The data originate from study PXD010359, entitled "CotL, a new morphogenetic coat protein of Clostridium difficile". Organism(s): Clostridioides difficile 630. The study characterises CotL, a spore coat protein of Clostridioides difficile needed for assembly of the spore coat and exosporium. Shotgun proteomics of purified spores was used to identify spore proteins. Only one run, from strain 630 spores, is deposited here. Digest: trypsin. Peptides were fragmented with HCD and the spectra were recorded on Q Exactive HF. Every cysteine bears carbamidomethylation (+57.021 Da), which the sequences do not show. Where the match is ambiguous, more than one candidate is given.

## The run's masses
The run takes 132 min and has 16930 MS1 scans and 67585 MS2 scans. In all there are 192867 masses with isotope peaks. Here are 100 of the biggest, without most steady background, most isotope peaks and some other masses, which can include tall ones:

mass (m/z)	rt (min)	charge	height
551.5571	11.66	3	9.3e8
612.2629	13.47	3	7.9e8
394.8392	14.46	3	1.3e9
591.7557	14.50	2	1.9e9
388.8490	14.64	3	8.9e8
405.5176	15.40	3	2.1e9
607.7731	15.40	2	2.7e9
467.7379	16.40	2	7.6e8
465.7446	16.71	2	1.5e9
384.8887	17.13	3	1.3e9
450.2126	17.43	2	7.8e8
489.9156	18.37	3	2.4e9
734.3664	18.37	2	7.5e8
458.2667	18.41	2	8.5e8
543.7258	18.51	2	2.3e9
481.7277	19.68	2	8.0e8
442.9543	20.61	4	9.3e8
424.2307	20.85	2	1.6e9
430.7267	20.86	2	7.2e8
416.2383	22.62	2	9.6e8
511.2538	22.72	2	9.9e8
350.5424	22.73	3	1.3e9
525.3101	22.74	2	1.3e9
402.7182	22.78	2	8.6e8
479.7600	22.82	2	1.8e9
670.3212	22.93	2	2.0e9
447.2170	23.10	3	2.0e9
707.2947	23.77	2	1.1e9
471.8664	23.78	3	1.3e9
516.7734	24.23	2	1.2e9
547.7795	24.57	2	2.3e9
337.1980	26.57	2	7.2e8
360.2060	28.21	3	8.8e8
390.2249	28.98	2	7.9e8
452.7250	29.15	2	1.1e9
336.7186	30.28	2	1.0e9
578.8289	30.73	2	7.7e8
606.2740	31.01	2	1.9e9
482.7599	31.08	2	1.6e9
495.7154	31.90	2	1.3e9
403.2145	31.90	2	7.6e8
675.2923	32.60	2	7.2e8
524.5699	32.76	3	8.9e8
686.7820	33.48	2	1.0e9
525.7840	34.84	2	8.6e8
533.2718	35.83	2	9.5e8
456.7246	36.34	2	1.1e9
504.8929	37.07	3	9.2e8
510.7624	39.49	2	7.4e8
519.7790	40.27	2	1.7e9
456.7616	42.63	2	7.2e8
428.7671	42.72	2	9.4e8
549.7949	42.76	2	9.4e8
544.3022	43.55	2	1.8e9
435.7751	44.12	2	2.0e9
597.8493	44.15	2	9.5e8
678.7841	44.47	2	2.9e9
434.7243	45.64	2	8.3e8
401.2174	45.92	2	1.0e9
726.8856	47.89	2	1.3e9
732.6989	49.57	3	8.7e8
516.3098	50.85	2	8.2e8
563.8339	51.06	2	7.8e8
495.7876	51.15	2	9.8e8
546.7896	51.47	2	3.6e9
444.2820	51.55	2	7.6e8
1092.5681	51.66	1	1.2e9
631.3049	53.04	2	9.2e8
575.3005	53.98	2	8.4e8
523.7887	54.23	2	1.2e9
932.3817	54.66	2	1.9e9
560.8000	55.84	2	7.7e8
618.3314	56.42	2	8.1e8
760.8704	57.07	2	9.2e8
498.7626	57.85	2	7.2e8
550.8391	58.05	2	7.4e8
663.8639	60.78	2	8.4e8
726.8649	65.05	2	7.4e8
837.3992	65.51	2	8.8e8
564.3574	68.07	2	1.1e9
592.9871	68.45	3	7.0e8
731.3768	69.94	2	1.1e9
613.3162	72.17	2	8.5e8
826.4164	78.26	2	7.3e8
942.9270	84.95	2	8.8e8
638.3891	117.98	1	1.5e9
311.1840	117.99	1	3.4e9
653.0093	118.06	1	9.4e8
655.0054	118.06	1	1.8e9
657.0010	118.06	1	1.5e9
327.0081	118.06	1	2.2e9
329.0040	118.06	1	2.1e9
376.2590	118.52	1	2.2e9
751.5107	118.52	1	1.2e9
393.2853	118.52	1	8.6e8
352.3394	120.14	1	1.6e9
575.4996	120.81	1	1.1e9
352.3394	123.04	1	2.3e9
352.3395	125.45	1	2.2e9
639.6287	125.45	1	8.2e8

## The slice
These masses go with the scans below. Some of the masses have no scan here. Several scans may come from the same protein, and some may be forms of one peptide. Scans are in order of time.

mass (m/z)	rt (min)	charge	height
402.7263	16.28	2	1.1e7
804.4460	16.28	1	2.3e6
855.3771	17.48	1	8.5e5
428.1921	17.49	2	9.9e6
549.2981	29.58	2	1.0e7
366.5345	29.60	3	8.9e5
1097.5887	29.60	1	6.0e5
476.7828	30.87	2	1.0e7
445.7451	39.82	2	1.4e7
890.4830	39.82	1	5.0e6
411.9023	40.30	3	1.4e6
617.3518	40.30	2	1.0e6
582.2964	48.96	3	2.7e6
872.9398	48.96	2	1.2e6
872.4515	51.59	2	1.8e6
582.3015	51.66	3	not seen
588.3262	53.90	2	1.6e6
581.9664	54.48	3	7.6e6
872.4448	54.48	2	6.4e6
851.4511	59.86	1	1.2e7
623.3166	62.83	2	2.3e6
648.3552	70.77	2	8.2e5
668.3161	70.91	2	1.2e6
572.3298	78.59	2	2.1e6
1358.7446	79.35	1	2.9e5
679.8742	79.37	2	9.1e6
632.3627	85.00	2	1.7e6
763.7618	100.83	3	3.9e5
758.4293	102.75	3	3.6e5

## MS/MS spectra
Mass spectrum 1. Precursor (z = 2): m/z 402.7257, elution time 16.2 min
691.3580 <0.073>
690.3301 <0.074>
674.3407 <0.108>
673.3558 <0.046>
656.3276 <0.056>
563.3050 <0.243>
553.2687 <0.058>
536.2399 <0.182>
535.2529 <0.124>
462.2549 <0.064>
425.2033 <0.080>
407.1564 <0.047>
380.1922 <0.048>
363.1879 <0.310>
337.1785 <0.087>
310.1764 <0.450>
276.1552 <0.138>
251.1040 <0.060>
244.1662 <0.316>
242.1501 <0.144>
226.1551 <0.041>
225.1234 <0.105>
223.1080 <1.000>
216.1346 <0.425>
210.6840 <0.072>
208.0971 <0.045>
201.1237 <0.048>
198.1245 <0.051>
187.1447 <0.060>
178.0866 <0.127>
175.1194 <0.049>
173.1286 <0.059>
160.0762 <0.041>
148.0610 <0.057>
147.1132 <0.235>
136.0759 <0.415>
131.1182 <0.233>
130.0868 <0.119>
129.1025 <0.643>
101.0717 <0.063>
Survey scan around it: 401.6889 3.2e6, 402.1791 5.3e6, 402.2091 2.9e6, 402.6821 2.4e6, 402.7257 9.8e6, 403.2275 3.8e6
Top hit: IQTVSKE 99%
Protein: endopeptidase La (CD630_05640, Q189A7)
Peaks accounted for:
148.0610 y1+
276.1552 y2+
363.1879 y3+
462.2549 y4+
563.3050 y5+
691.3580 y6+
242.1501 b2+
673.3558 y6-H2O+
674.3407 y6-NH3+
337.1785 y6-H2O++
225.1234 b2-NH3+
101.0717 immonium Q

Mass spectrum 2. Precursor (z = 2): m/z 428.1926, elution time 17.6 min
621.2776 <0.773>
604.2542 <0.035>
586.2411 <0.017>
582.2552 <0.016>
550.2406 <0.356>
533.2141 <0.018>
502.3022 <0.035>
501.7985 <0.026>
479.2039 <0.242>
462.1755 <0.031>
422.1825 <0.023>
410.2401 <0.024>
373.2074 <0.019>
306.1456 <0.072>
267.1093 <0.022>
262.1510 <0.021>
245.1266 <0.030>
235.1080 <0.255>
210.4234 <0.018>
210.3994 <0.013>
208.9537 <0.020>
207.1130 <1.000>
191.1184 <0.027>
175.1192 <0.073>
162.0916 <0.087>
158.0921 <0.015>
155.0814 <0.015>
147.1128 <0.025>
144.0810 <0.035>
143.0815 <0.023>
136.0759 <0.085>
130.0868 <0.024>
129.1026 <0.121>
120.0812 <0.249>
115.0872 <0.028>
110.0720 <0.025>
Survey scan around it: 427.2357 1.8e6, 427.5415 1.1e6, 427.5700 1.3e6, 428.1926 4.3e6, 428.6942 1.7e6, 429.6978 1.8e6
Top hit: SFAAGCSR 99%
Protein: Hydrolase (CD630_05770, Q189C2)
Peaks accounted for:
175.1192 y1+
262.1510 y2+
422.1825 y3+
479.2039 y4+
550.2406 y5+
621.2776 y6+
235.1080 b2+
306.1456 b3+
158.0921 y1-NH3+
245.1266 y2-NH3+
462.1755 y4-NH3+
533.2141 y5-NH3+
267.1093 y5-NH3++
604.2542 y6-NH3+
207.1130 a2+
115.0872 int. AA-CO
143.0815 int. AA
120.0812 immonium F

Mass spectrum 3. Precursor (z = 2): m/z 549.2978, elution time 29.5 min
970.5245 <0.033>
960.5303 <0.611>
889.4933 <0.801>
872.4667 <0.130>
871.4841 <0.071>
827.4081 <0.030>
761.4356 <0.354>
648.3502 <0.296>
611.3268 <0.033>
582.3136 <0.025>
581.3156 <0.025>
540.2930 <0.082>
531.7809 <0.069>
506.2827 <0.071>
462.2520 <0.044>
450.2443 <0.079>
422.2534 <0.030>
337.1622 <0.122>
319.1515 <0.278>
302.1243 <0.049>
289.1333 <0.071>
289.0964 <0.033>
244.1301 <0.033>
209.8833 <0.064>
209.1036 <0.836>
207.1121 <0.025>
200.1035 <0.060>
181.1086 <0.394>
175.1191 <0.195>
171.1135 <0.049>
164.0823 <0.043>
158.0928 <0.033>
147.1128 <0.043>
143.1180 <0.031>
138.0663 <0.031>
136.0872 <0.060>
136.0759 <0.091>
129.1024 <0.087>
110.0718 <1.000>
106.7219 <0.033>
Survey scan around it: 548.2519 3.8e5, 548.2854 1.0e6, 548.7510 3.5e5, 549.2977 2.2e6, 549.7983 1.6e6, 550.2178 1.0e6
Top hit: HAQIVSGVMR 99%
Protein: Hydrolase (CD630_05770, Q189C2)
Peaks accounted for:
175.1191 y1+
462.2520 y4+
648.3502 y6+
761.4356 y7+
889.4933 y8+
960.5303 y9+
209.1036 b2+
337.1622 b3+
450.2443 b4+
158.0928 y1-NH3+
289.1333 y2-NH3+
871.4841 y8-H2O+
872.4667 y8-NH3+
319.1515 b3-H2O+
181.1086 a2+
422.2534 a4+
540.2930 p-H2O++
200.1035 int. AQ
244.1301 int. VSG
110.0718 immonium H

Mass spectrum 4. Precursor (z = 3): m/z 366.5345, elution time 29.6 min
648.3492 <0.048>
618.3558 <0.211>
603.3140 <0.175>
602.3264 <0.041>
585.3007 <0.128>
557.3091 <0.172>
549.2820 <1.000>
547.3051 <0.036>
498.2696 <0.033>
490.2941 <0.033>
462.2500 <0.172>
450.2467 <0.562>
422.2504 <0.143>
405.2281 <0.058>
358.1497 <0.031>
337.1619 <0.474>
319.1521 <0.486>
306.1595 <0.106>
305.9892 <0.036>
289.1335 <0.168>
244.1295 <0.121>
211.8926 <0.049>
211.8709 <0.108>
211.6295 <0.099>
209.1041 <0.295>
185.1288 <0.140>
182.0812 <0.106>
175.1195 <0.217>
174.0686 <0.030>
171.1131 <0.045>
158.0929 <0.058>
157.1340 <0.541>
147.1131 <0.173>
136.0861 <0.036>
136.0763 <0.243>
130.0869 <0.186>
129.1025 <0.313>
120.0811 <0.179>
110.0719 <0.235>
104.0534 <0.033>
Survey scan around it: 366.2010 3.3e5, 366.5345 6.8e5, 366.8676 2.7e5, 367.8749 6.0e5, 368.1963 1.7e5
The same neutral mass as scan 3, in a different charge state and at about the same time. Recurring here: that scan's b2+, b3+, b4+, y1+, y4+ and y6+.
Top hit: HAQIVSGVMR 99%
Protein: Hydrolase (CD630_05770, Q189C2)
Peaks accounted for:
175.1195 y1+
306.1595 y2+
405.2281 y3+
462.2500 y4+
549.2820 y5+
648.3492 y6+
209.1041 b2+
337.1619 b3+
450.2467 b4+
158.0929 y1-NH3+
289.1335 y2-NH3+
319.1521 b3-H2O+
422.2504 a4+
244.1295 int. VSG
104.0534 immonium M
110.0719 immonium H

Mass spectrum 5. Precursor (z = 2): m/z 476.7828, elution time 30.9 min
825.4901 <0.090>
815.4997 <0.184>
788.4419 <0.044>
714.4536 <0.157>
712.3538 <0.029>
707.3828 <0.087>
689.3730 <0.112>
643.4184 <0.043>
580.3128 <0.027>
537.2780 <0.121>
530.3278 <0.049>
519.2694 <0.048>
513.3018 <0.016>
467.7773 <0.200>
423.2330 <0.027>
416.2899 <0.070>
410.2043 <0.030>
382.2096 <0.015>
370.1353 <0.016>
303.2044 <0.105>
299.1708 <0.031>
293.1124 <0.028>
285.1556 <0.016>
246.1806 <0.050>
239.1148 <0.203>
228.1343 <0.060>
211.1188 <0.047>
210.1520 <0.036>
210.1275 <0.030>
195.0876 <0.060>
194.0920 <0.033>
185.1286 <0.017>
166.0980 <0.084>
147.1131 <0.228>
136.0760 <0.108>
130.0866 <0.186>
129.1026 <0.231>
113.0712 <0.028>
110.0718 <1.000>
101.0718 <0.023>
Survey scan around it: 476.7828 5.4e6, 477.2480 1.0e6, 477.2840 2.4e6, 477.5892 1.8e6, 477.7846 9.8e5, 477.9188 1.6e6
Top hit: HTAINLGVK 99%
Protein: Glycosyl transferase, family 2 (CD630_27730, Q183K8)
Peaks accounted for:
147.1131 y1+
246.1806 y2+
303.2044 y3+
416.2899 y4+
530.3278 y5+
643.4184 y6+
714.4536 y7+
815.4997 y8+
239.1148 b2+
423.2330 b4+
537.2780 b5+
707.3828 b7+
129.1026 y1-H2O+
130.0866 y1-NH3+
513.3018 y5-NH3+
519.2694 b5-H2O+
689.3730 b7-H2O+
788.4419 b8-H2O+
211.1188 a2+
467.7773 p-H2O++
185.1286 int. AI
228.1343 int. IN
285.1556 int. NLG
299.1708 int. AIN
110.0718 immonium H

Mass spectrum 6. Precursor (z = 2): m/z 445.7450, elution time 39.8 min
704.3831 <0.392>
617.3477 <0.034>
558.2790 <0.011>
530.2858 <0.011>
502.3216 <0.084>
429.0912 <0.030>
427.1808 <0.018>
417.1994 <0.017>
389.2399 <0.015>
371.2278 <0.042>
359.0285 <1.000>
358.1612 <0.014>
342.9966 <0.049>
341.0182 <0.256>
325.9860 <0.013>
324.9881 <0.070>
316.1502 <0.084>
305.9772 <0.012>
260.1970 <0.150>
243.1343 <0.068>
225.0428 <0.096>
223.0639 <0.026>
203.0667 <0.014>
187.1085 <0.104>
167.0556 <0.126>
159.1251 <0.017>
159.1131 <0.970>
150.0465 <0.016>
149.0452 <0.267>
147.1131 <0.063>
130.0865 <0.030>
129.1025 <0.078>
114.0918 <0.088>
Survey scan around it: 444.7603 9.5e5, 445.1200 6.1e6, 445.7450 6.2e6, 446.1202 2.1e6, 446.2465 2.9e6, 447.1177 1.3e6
Top hit: SVSDLELK 99%
Protein: Hydrolase (CD630_05770, Q189C2)
Peaks accounted for:
147.1131 y1+
260.1970 y2+
389.2399 y3+
502.3216 y4+
617.3477 y5+
704.3831 y6+
187.1085 b2+
129.1025 y1-H2O+
130.0865 y1-NH3+
371.2278 y3-H2O+
159.1131 a2+
203.0667 int. SD
243.1343 int. LE
316.1502 int. SDL
358.1612 int. DLE

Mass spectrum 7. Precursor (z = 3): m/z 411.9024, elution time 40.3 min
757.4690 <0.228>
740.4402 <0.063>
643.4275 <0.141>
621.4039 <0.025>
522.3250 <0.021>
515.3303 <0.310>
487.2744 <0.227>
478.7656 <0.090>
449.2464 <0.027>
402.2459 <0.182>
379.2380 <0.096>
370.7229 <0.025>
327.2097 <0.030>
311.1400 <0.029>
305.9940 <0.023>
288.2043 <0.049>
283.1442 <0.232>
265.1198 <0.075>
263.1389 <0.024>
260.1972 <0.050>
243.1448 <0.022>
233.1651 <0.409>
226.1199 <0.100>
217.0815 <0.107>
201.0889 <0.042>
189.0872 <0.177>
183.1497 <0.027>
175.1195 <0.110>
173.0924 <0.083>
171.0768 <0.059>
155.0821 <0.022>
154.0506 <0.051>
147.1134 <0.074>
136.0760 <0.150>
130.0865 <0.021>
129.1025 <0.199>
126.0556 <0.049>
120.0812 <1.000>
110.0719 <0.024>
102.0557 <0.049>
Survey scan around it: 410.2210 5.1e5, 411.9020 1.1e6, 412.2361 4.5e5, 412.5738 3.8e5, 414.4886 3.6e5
Top hit: FISENKLNIR 99%
Protein: Glycosyl transferase, family 2 (CD630_27730, Q183K8)
Peaks accounted for:
175.1195 y1+
288.2043 y2+
402.2459 y3+
515.3303 y4+
643.4275 y5+
757.4690 y6+
379.2380 y6++
487.2744 y8++
740.4402 y6-NH3+
370.7229 y6-NH3++
478.7656 y8-NH3++
233.1651 a2+
189.0872 int. SE-CO
217.0815 int. SE
243.1448 int. NK
102.0557 immonium E
120.0812 immonium F

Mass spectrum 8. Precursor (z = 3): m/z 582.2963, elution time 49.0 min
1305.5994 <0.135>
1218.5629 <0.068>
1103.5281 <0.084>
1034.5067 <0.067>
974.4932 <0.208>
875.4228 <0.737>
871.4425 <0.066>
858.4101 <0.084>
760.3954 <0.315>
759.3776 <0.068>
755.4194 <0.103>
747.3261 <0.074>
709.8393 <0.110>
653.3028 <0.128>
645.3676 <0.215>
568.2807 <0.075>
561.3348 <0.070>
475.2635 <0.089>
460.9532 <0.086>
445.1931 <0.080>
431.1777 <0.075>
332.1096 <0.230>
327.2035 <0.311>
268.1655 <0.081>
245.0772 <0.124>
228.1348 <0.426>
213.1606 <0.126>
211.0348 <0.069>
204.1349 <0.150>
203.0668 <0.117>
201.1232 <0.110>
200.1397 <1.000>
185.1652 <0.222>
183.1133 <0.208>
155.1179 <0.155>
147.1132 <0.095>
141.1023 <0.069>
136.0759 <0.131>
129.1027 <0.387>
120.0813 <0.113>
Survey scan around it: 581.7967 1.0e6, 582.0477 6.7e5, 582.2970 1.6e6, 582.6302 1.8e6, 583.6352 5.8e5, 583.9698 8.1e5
Top hit: NLVLSDEVN[+0.9840]DAVRDGK 99%
Protein: endopeptidase La (CD630_05640, Q189A7)
Peaks accounted for:
147.1132 y1+
204.1349 y2+
475.2635 y4+
645.3676 y6+
760.3954 y7+
875.4228 y8+
974.4932 y9+
1103.5281 y10+
1218.5629 y11+
1305.5994 y12+
653.3028 y12++
709.8393 y13++
759.3776 y14++
228.1348 b2+
327.2035 b3+
129.1027 y1-H2O+
200.1397 a2+
183.1133 int. LS-H2O
185.1652 int. LV-CO
201.1232 int. LS
203.0668 int. SD
213.1606 int. LV
245.0772 int. DE
332.1096 int. SDE
431.1777 int. SDEV
445.1931 int. LSDE

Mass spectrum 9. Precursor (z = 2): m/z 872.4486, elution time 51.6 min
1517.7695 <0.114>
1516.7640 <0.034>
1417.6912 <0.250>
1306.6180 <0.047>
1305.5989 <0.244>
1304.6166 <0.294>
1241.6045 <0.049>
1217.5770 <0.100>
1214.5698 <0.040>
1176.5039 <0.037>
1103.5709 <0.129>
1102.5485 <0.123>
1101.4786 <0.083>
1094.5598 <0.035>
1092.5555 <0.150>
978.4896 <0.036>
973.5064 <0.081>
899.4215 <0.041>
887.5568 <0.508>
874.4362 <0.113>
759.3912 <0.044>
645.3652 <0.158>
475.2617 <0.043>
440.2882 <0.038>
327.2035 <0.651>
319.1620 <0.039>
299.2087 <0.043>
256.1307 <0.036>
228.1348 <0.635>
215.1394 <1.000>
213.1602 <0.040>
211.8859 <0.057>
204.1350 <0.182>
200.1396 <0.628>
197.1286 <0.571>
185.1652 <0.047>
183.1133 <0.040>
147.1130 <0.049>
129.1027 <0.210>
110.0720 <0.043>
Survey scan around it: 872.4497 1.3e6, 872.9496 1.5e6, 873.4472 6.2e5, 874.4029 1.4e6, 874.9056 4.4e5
Relative to scan 8, the neutral mass is about 0.98 Da lighter. Recurring here: that scan's b2+, b3+, y1+, y2+, y4+ and y6+. Shifted by that mass: scan 8's y8+ to 874.4362, y9+ to 973.5064, y10+ to 1102.5485, y11+ to 1217.5770, y12+ to 1304.6166.
Top hit: NLVLSDEVNDAVRDGK 99%
Protein: endopeptidase La (CD630_05640, Q189A7)
Peaks accounted for:
147.1130 y1+
204.1350 y2+
319.1620 y3+
475.2617 y4+
645.3652 y6+
874.4362 y8+
973.5064 y9+
1102.5485 y10+
1217.5770 y11+
1304.6166 y12+
1417.6912 y13+
1516.7640 y14+
228.1348 b2+
327.2035 b3+
440.2882 b4+
129.1027 y1-H2O+
200.1396 a2+
299.2087 a3+
185.1652 int. LV-CO
213.1602 int. LV

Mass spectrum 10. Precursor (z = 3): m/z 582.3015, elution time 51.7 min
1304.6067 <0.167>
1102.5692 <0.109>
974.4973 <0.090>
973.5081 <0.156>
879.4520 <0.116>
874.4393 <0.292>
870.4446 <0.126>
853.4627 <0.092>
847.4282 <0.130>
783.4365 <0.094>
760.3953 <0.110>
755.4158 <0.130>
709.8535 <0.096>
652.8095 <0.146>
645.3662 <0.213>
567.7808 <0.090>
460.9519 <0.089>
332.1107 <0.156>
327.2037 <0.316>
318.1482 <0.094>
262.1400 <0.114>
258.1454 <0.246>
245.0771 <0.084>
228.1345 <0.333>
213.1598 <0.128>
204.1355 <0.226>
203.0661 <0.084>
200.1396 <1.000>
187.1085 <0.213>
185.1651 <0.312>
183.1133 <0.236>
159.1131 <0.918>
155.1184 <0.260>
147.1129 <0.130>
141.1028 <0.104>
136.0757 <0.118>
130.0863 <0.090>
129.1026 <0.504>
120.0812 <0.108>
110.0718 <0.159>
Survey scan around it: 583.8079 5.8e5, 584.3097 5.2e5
Top hit: NLVLSDEVNDAVRDGK picked at isotope +1 99%
Protein: endopeptidase La (CD630_05640, Q189A7)
Peaks accounted for:
147.1129 y1+
204.1355 y2+
645.3662 y6+
760.3953 y7+
874.4393 y8+
973.5081 y9+
1304.6067 y12+
652.8095 y12++
228.1345 b2+
327.2037 b3+
129.1026 y1-H2O+
130.0863 y1-NH3+
187.1085 y2-NH3+
200.1396 a2+
185.1651 int. LV-CO
203.0661 int. SD
213.1598 int. LV
245.0771 int. DE
332.1107 int. SDE

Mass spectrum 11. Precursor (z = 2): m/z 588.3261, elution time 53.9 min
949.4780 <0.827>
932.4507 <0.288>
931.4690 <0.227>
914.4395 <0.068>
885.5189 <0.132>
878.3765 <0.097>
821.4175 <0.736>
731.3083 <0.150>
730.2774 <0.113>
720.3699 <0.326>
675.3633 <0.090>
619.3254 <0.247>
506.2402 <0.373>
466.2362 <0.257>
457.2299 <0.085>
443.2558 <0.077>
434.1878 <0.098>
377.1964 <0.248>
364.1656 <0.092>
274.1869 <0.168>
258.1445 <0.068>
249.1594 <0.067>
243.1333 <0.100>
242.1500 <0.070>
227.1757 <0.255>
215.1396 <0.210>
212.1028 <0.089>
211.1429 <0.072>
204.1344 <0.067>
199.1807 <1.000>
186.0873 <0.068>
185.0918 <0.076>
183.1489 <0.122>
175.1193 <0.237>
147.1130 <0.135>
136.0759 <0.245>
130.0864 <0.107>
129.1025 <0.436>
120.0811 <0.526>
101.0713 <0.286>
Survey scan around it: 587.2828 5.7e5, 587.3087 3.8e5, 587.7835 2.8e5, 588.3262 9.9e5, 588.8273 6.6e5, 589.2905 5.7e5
Top hit: LIQTTIEAMR 99%
Protein: Hydrolase (CD630_05770, Q189C2)
Peaks accounted for:
175.1193 y1+
377.1964 y3+
506.2402 y4+
619.3254 y5+
720.3699 y6+
821.4175 y7+
949.4780 y8+
227.1757 b2+
931.4690 y8-H2O+
932.4507 y8-NH3+
466.2362 y8-H2O++
199.1807 a2+
215.1396 int. TI
242.1500 int. IQ
243.1333 int. IE
101.0713 immonium Q

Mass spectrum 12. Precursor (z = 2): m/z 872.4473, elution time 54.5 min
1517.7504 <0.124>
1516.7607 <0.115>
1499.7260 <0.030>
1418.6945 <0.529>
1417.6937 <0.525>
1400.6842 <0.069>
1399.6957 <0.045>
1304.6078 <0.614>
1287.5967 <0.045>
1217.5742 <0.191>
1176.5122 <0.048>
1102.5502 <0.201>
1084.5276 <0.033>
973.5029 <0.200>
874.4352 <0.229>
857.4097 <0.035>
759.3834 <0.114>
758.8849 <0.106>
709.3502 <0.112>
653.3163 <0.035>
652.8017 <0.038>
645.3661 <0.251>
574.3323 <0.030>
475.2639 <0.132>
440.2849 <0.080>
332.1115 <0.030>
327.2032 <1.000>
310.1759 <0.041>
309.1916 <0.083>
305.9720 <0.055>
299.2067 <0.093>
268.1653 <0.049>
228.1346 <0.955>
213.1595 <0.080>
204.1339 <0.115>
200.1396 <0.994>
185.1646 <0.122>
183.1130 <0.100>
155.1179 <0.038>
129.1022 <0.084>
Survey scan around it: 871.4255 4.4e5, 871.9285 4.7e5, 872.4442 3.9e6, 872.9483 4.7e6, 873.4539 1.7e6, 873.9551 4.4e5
Same precursor as scan 9, but 3 min later. The peaks in common include that scan's y6+, y8+, y9+, y10+, y11+, y12+, y13+ and y14+.
Top hit: NLVLSDEVNDAVRDGK 99%
Protein: endopeptidase La (CD630_05640, Q189A7)
Peaks accounted for:
204.1339 y2+
475.2639 y4+
574.3323 y5+
645.3661 y6+
874.4352 y8+
973.5029 y9+
1102.5502 y10+
1217.5742 y11+
1304.6078 y12+
652.8017 y12++
1417.6937 y13+
709.3502 y13++
1516.7607 y14+
758.8849 y14++
228.1346 b2+
327.2032 b3+
440.2849 b4+
129.1022 y1-H2O+
857.4097 y8-NH3+
1084.5276 y10-H2O+
1399.6957 y13-H2O+
1499.7260 y14-NH3+
309.1916 b3-H2O+
310.1759 b3-NH3+
200.1396 a2+
299.2067 a3+
185.1646 int. LV-CO
213.1595 int. LV
332.1115 int. SDE
759.3834 y14++ isotope
1418.6945 y13+ isotope

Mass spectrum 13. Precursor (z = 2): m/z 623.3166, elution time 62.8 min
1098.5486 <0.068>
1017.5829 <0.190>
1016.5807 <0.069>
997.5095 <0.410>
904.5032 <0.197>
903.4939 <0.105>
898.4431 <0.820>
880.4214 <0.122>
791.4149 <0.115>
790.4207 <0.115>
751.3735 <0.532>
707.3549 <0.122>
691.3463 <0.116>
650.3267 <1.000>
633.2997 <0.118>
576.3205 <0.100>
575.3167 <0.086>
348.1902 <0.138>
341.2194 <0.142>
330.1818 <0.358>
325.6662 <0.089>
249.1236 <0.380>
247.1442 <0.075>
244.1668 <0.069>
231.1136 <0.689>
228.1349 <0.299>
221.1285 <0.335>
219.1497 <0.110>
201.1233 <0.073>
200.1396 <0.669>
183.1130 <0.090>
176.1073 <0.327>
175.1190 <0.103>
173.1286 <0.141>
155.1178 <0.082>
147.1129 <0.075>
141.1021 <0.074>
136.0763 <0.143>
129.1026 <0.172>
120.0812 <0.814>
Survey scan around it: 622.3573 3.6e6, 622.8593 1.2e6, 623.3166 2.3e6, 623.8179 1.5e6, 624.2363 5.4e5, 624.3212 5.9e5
Top hit: FTVFTPTYNR 99%
Protein: Glycosyl transferase, family 2 (CD630_27730, Q183K8)
Peaks accounted for:
175.1190 y1+
650.3267 y5+
325.6662 y5++
751.3735 y6+
898.4431 y7+
997.5095 y8+
1098.5486 y9+
249.1236 b2+
348.1902 b3+
633.2997 y5-NH3+
231.1136 b2-H2O+
330.1818 b3-H2O+
221.1285 a2+
173.1286 int. TV-CO
183.1130 int. TV-H2O
201.1233 int. TV
219.1497 int. VF-CO
247.1442 int. VF
120.0812 immonium F
136.0763 immonium Y

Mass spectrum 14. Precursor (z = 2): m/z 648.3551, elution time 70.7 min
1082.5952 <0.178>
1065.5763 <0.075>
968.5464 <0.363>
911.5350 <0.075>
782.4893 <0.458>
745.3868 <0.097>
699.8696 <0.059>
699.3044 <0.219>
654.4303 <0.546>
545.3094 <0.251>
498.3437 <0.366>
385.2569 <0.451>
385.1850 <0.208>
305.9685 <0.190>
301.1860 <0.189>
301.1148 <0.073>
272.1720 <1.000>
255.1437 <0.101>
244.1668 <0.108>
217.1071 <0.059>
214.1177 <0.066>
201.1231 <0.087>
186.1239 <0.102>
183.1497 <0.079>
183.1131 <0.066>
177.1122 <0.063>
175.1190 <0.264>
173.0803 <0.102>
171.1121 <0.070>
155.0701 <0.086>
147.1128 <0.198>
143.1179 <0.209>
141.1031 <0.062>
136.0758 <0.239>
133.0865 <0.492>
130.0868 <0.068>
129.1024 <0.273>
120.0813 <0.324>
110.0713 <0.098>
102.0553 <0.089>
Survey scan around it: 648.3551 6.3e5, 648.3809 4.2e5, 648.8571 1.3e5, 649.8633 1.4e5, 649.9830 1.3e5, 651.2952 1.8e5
Top hit: [+43.0058]-GLNGEQGVIIPR 85%
Protein: endopeptidase La (CD630_05640, Q189A7)
Peaks accounted for:
175.1190 y1+
272.1720 y2+
385.2569 y3+
498.3437 y4+
654.4303 y6+
782.4893 y7+
911.5350 y8+
968.5464 y9+
1082.5952 y10+
214.1177 b2+
385.1850 b4+
699.3044 b7+
255.1437 y2-NH3+
1065.5763 y10-NH3+
186.1239 a2+
301.1148 int. NGE
102.0553 immonium E

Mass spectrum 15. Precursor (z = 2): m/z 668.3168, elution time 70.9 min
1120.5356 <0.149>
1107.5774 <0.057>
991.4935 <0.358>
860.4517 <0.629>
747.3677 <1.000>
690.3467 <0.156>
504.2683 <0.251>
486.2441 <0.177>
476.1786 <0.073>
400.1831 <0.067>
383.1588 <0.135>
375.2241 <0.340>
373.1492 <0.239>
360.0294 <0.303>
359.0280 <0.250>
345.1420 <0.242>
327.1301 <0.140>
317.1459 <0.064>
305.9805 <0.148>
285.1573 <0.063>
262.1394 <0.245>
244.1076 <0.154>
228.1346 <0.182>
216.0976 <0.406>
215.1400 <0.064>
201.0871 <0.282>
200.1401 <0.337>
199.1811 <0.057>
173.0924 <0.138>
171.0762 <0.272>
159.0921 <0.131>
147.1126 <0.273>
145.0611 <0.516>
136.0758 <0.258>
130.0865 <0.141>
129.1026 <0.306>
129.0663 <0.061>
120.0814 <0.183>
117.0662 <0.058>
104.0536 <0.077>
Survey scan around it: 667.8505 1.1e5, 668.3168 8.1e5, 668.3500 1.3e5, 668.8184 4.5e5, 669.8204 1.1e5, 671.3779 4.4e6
Top hit: SGAEMLGWELDK 99%
Protein: Hydrolase (CD630_05770, Q189C2)
Peaks accounted for:
147.1126 y1+
262.1394 y2+
375.2241 y3+
504.2683 y4+
690.3467 y5+
747.3677 y6+
860.4517 y7+
991.4935 y8+
1120.5356 y9+
145.0611 b2+
216.0976 b3+
345.1420 b4+
476.1786 b5+
129.1026 y1-H2O+
130.0865 y1-NH3+
327.1301 b4-H2O+
117.0662 a2+
317.1459 a4+
129.0663 int. GA
173.0924 int. AE-CO
201.0871 int. AE
244.1076 int. GW
373.1492 int. GWE
104.0536 immonium M
159.0921 immonium W

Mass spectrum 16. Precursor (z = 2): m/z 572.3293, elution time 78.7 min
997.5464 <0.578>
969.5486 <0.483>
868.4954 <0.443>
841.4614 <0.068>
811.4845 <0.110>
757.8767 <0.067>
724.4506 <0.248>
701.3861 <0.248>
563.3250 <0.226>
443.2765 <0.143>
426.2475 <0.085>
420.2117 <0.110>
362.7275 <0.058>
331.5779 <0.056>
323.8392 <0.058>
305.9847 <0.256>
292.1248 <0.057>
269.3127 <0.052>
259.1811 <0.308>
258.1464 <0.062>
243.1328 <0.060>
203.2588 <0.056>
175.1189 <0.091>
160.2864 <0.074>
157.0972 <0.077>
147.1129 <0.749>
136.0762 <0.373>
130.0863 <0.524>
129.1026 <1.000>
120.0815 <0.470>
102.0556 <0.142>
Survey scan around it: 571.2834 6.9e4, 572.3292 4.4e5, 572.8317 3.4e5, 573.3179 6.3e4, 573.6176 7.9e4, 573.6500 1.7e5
Top hit: unassigned

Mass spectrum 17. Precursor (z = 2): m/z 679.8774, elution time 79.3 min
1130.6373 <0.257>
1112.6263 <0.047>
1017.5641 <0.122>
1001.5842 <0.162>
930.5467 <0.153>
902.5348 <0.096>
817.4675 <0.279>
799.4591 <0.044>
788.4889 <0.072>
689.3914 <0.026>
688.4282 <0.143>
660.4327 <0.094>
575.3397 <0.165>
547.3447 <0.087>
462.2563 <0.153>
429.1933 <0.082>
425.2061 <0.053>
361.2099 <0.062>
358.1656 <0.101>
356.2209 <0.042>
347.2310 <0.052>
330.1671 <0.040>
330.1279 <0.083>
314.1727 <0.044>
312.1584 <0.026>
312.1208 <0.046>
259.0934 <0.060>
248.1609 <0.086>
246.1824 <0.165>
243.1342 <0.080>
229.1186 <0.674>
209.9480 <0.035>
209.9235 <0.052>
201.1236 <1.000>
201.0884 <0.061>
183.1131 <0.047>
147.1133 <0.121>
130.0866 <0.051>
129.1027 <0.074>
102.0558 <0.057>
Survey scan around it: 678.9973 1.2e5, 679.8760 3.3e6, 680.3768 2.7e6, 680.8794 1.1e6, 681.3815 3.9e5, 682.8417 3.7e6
Top hit: VEEAIEILTDVK 99%
Protein: endopeptidase La (CD630_05640, Q189A7)
Peaks accounted for:
147.1133 y1+
246.1824 y2+
361.2099 y3+
462.2563 y4+
575.3397 y5+
688.4282 y6+
817.4675 y7+
930.5467 y8+
1001.5842 y9+
1130.6373 y10+
229.1186 b2+
358.1656 b3+
429.1933 b4+
129.1027 y1-H2O+
130.0866 y1-NH3+
799.4591 y7-H2O+
1112.6263 y10-H2O+
201.1236 a2+
330.1671 a3+
201.0884 int. EA
243.1342 int. IE
259.0934 int. EE
312.1208 int. EEA-H2O
314.1727 int. EAI
330.1279 int. EEA
356.2209 int. IEI
102.0558 immonium E

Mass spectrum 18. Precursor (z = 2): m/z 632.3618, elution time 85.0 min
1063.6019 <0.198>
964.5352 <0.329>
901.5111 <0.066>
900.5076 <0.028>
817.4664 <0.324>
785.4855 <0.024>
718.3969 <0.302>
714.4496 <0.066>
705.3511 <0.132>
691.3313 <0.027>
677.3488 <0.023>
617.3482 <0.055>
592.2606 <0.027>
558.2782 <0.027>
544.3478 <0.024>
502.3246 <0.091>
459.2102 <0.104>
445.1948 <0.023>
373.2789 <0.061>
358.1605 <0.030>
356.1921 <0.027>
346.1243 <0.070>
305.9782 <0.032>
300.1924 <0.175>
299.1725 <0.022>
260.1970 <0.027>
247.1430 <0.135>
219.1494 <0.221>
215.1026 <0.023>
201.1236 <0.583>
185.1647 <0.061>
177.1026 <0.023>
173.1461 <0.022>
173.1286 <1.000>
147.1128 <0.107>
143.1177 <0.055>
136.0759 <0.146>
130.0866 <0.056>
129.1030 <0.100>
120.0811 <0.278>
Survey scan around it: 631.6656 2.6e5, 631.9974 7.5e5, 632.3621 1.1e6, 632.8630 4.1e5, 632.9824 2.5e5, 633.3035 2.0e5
Top hit: SIVFVTDELIK 99%
Protein: Glycosyl transferase, family 2 (CD630_27730, Q183K8)
Peaks accounted for:
147.1128 y1+
260.1970 y2+
373.2789 y3+
502.3246 y4+
617.3482 y5+
718.3969 y6+
817.4664 y7+
964.5352 y8+
1063.6019 y9+
201.1236 b2+
300.1924 b3+
129.1030 y1-H2O+
130.0866 y1-NH3+
173.1286 a2+
219.1494 int. VF-CO
247.1430 int. VF
346.1243 int. TDE
358.1605 int. DEL
445.1948 int. VTDE
459.2102 int. TDEL
120.0811 immonium F

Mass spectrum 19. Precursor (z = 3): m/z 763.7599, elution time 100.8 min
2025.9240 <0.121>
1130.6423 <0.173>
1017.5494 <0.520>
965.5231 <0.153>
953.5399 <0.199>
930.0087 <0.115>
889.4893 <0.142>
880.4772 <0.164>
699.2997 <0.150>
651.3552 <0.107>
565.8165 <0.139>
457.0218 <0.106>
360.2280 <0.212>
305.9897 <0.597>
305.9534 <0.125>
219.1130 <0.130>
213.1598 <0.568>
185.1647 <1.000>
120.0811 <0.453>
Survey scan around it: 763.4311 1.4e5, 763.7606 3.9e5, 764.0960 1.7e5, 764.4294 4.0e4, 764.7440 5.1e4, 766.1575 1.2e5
Top hit: VLFAVDELTGLIGAAAIM[+15.9949]RPSK picked at isotope +1 60%
Protein: Hydrolase (CD630_05770, Q189C2), if the peptide is right
Peaks accounted for:
889.4893 y8+
1017.5494 y10+
1130.6423 y11+
565.8165 y11++
213.1598 b2+
360.2280 b3+
185.1647 a2+
219.1130 int. FA
120.0811 immonium F

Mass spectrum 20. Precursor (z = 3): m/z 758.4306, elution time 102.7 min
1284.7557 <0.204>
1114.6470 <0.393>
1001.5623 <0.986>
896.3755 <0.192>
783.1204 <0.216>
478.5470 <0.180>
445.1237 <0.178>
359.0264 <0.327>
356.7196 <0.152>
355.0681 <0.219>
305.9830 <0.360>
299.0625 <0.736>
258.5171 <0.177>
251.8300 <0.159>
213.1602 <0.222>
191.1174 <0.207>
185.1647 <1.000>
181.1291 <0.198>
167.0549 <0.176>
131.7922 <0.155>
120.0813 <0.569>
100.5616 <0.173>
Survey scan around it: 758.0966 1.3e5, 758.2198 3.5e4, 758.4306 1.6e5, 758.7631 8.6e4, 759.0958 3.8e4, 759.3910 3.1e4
Top hit: VLFAVDELTGLIGAAAIMRPSK picked at isotope +1 60%
Protein: Hydrolase (CD630_05770, Q189C2), if the peptide is right
Peaks accounted for:
1001.5623 y10+
1114.6470 y11+
1284.7557 y13+
213.1602 b2+
185.1647 a2+
120.0813 immonium F

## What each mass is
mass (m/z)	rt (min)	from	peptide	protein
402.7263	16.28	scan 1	IQTVSKE	endopeptidase La (Q189A7)
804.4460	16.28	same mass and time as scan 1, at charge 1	IQTVSKE	endopeptidase La (Q189A7)
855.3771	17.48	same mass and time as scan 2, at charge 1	SFAAGCSR	Hydrolase (Q189C2)
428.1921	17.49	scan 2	SFAAGCSR	Hydrolase (Q189C2)
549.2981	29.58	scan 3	HAQIVSGVMR	Hydrolase (Q189C2)
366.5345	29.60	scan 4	HAQIVSGVMR	Hydrolase (Q189C2)
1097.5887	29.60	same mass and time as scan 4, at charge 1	HAQIVSGVMR	Hydrolase (Q189C2)
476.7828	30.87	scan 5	HTAINLGVK	Glycosyl transferase, family 2 (Q183K8)
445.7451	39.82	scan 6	SVSDLELK	Hydrolase (Q189C2)
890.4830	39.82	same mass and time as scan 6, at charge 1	SVSDLELK	Hydrolase (Q189C2)
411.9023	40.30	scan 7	FISENKLNIR	Glycosyl transferase, family 2 (Q183K8)
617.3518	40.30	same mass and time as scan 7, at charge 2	FISENKLNIR	Glycosyl transferase, family 2 (Q183K8)
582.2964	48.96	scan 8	NLVLSDEVN[+0.9840]DAVRDGK	endopeptidase La (Q189A7)
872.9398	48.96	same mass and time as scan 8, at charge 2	NLVLSDEVN[+0.9840]DAVRDGK	endopeptidase La (Q189A7)
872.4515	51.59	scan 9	NLVLSDEVNDAVRDGK	endopeptidase La (Q189A7)
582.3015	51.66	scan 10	NLVLSDEVNDAVRDGK picked at isotope +1	endopeptidase La (Q189A7)
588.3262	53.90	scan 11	LIQTTIEAMR	Hydrolase (Q189C2)
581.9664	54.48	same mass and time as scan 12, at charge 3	NLVLSDEVNDAVRDGK	endopeptidase La (Q189A7)
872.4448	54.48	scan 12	NLVLSDEVNDAVRDGK	endopeptidase La (Q189A7)
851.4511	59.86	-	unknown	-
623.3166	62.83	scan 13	FTVFTPTYNR	Glycosyl transferase, family 2 (Q183K8)
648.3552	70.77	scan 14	[+43.0058]-GLNGEQGVIIPR	endopeptidase La (Q189A7)
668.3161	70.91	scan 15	SGAEMLGWELDK	Hydrolase (Q189C2)
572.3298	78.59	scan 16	unknown	-
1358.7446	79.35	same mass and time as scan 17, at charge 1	VEEAIEILTDVK	endopeptidase La (Q189A7)
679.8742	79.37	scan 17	VEEAIEILTDVK	endopeptidase La (Q189A7)
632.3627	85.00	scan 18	SIVFVTDELIK	Glycosyl transferase, family 2 (Q183K8)
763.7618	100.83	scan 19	VLFAVDELTGLIGAAAIM[+15.9949]RPSK picked at isotope +1 (uncertain)	Hydrolase (Q189C2), if the peptide is right
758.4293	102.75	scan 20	VLFAVDELTGLIGAAAIMRPSK picked at isotope +1 (uncertain)	Hydrolase (Q189C2), if the peptide is right

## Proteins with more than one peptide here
- Scans 1, 8, 9, 10, 12, 14 and 17: 4 peptides of endopeptidase La (CD630_05640, Q189A7). These scans cover residues 670-681, 686-701, 710-721 and 739-745 of its 745 residues.
- Scans 2, 3, 4, 6, 11 and 15: 5 peptides of Hydrolase (CD630_05770, Q189C2). These scans cover residues 26-35, 131-138, 148-155 and 160-181 of its 189 residues. Scans 19 and 20 may belong here too.
- Scans 5, 7, 13 and 18: 4 peptides of Glycosyl transferase, family 2 (CD630_27730, Q183K8). These scans cover residues 6-15, 56-65, 75-83 and 162-172 of its 302 residues.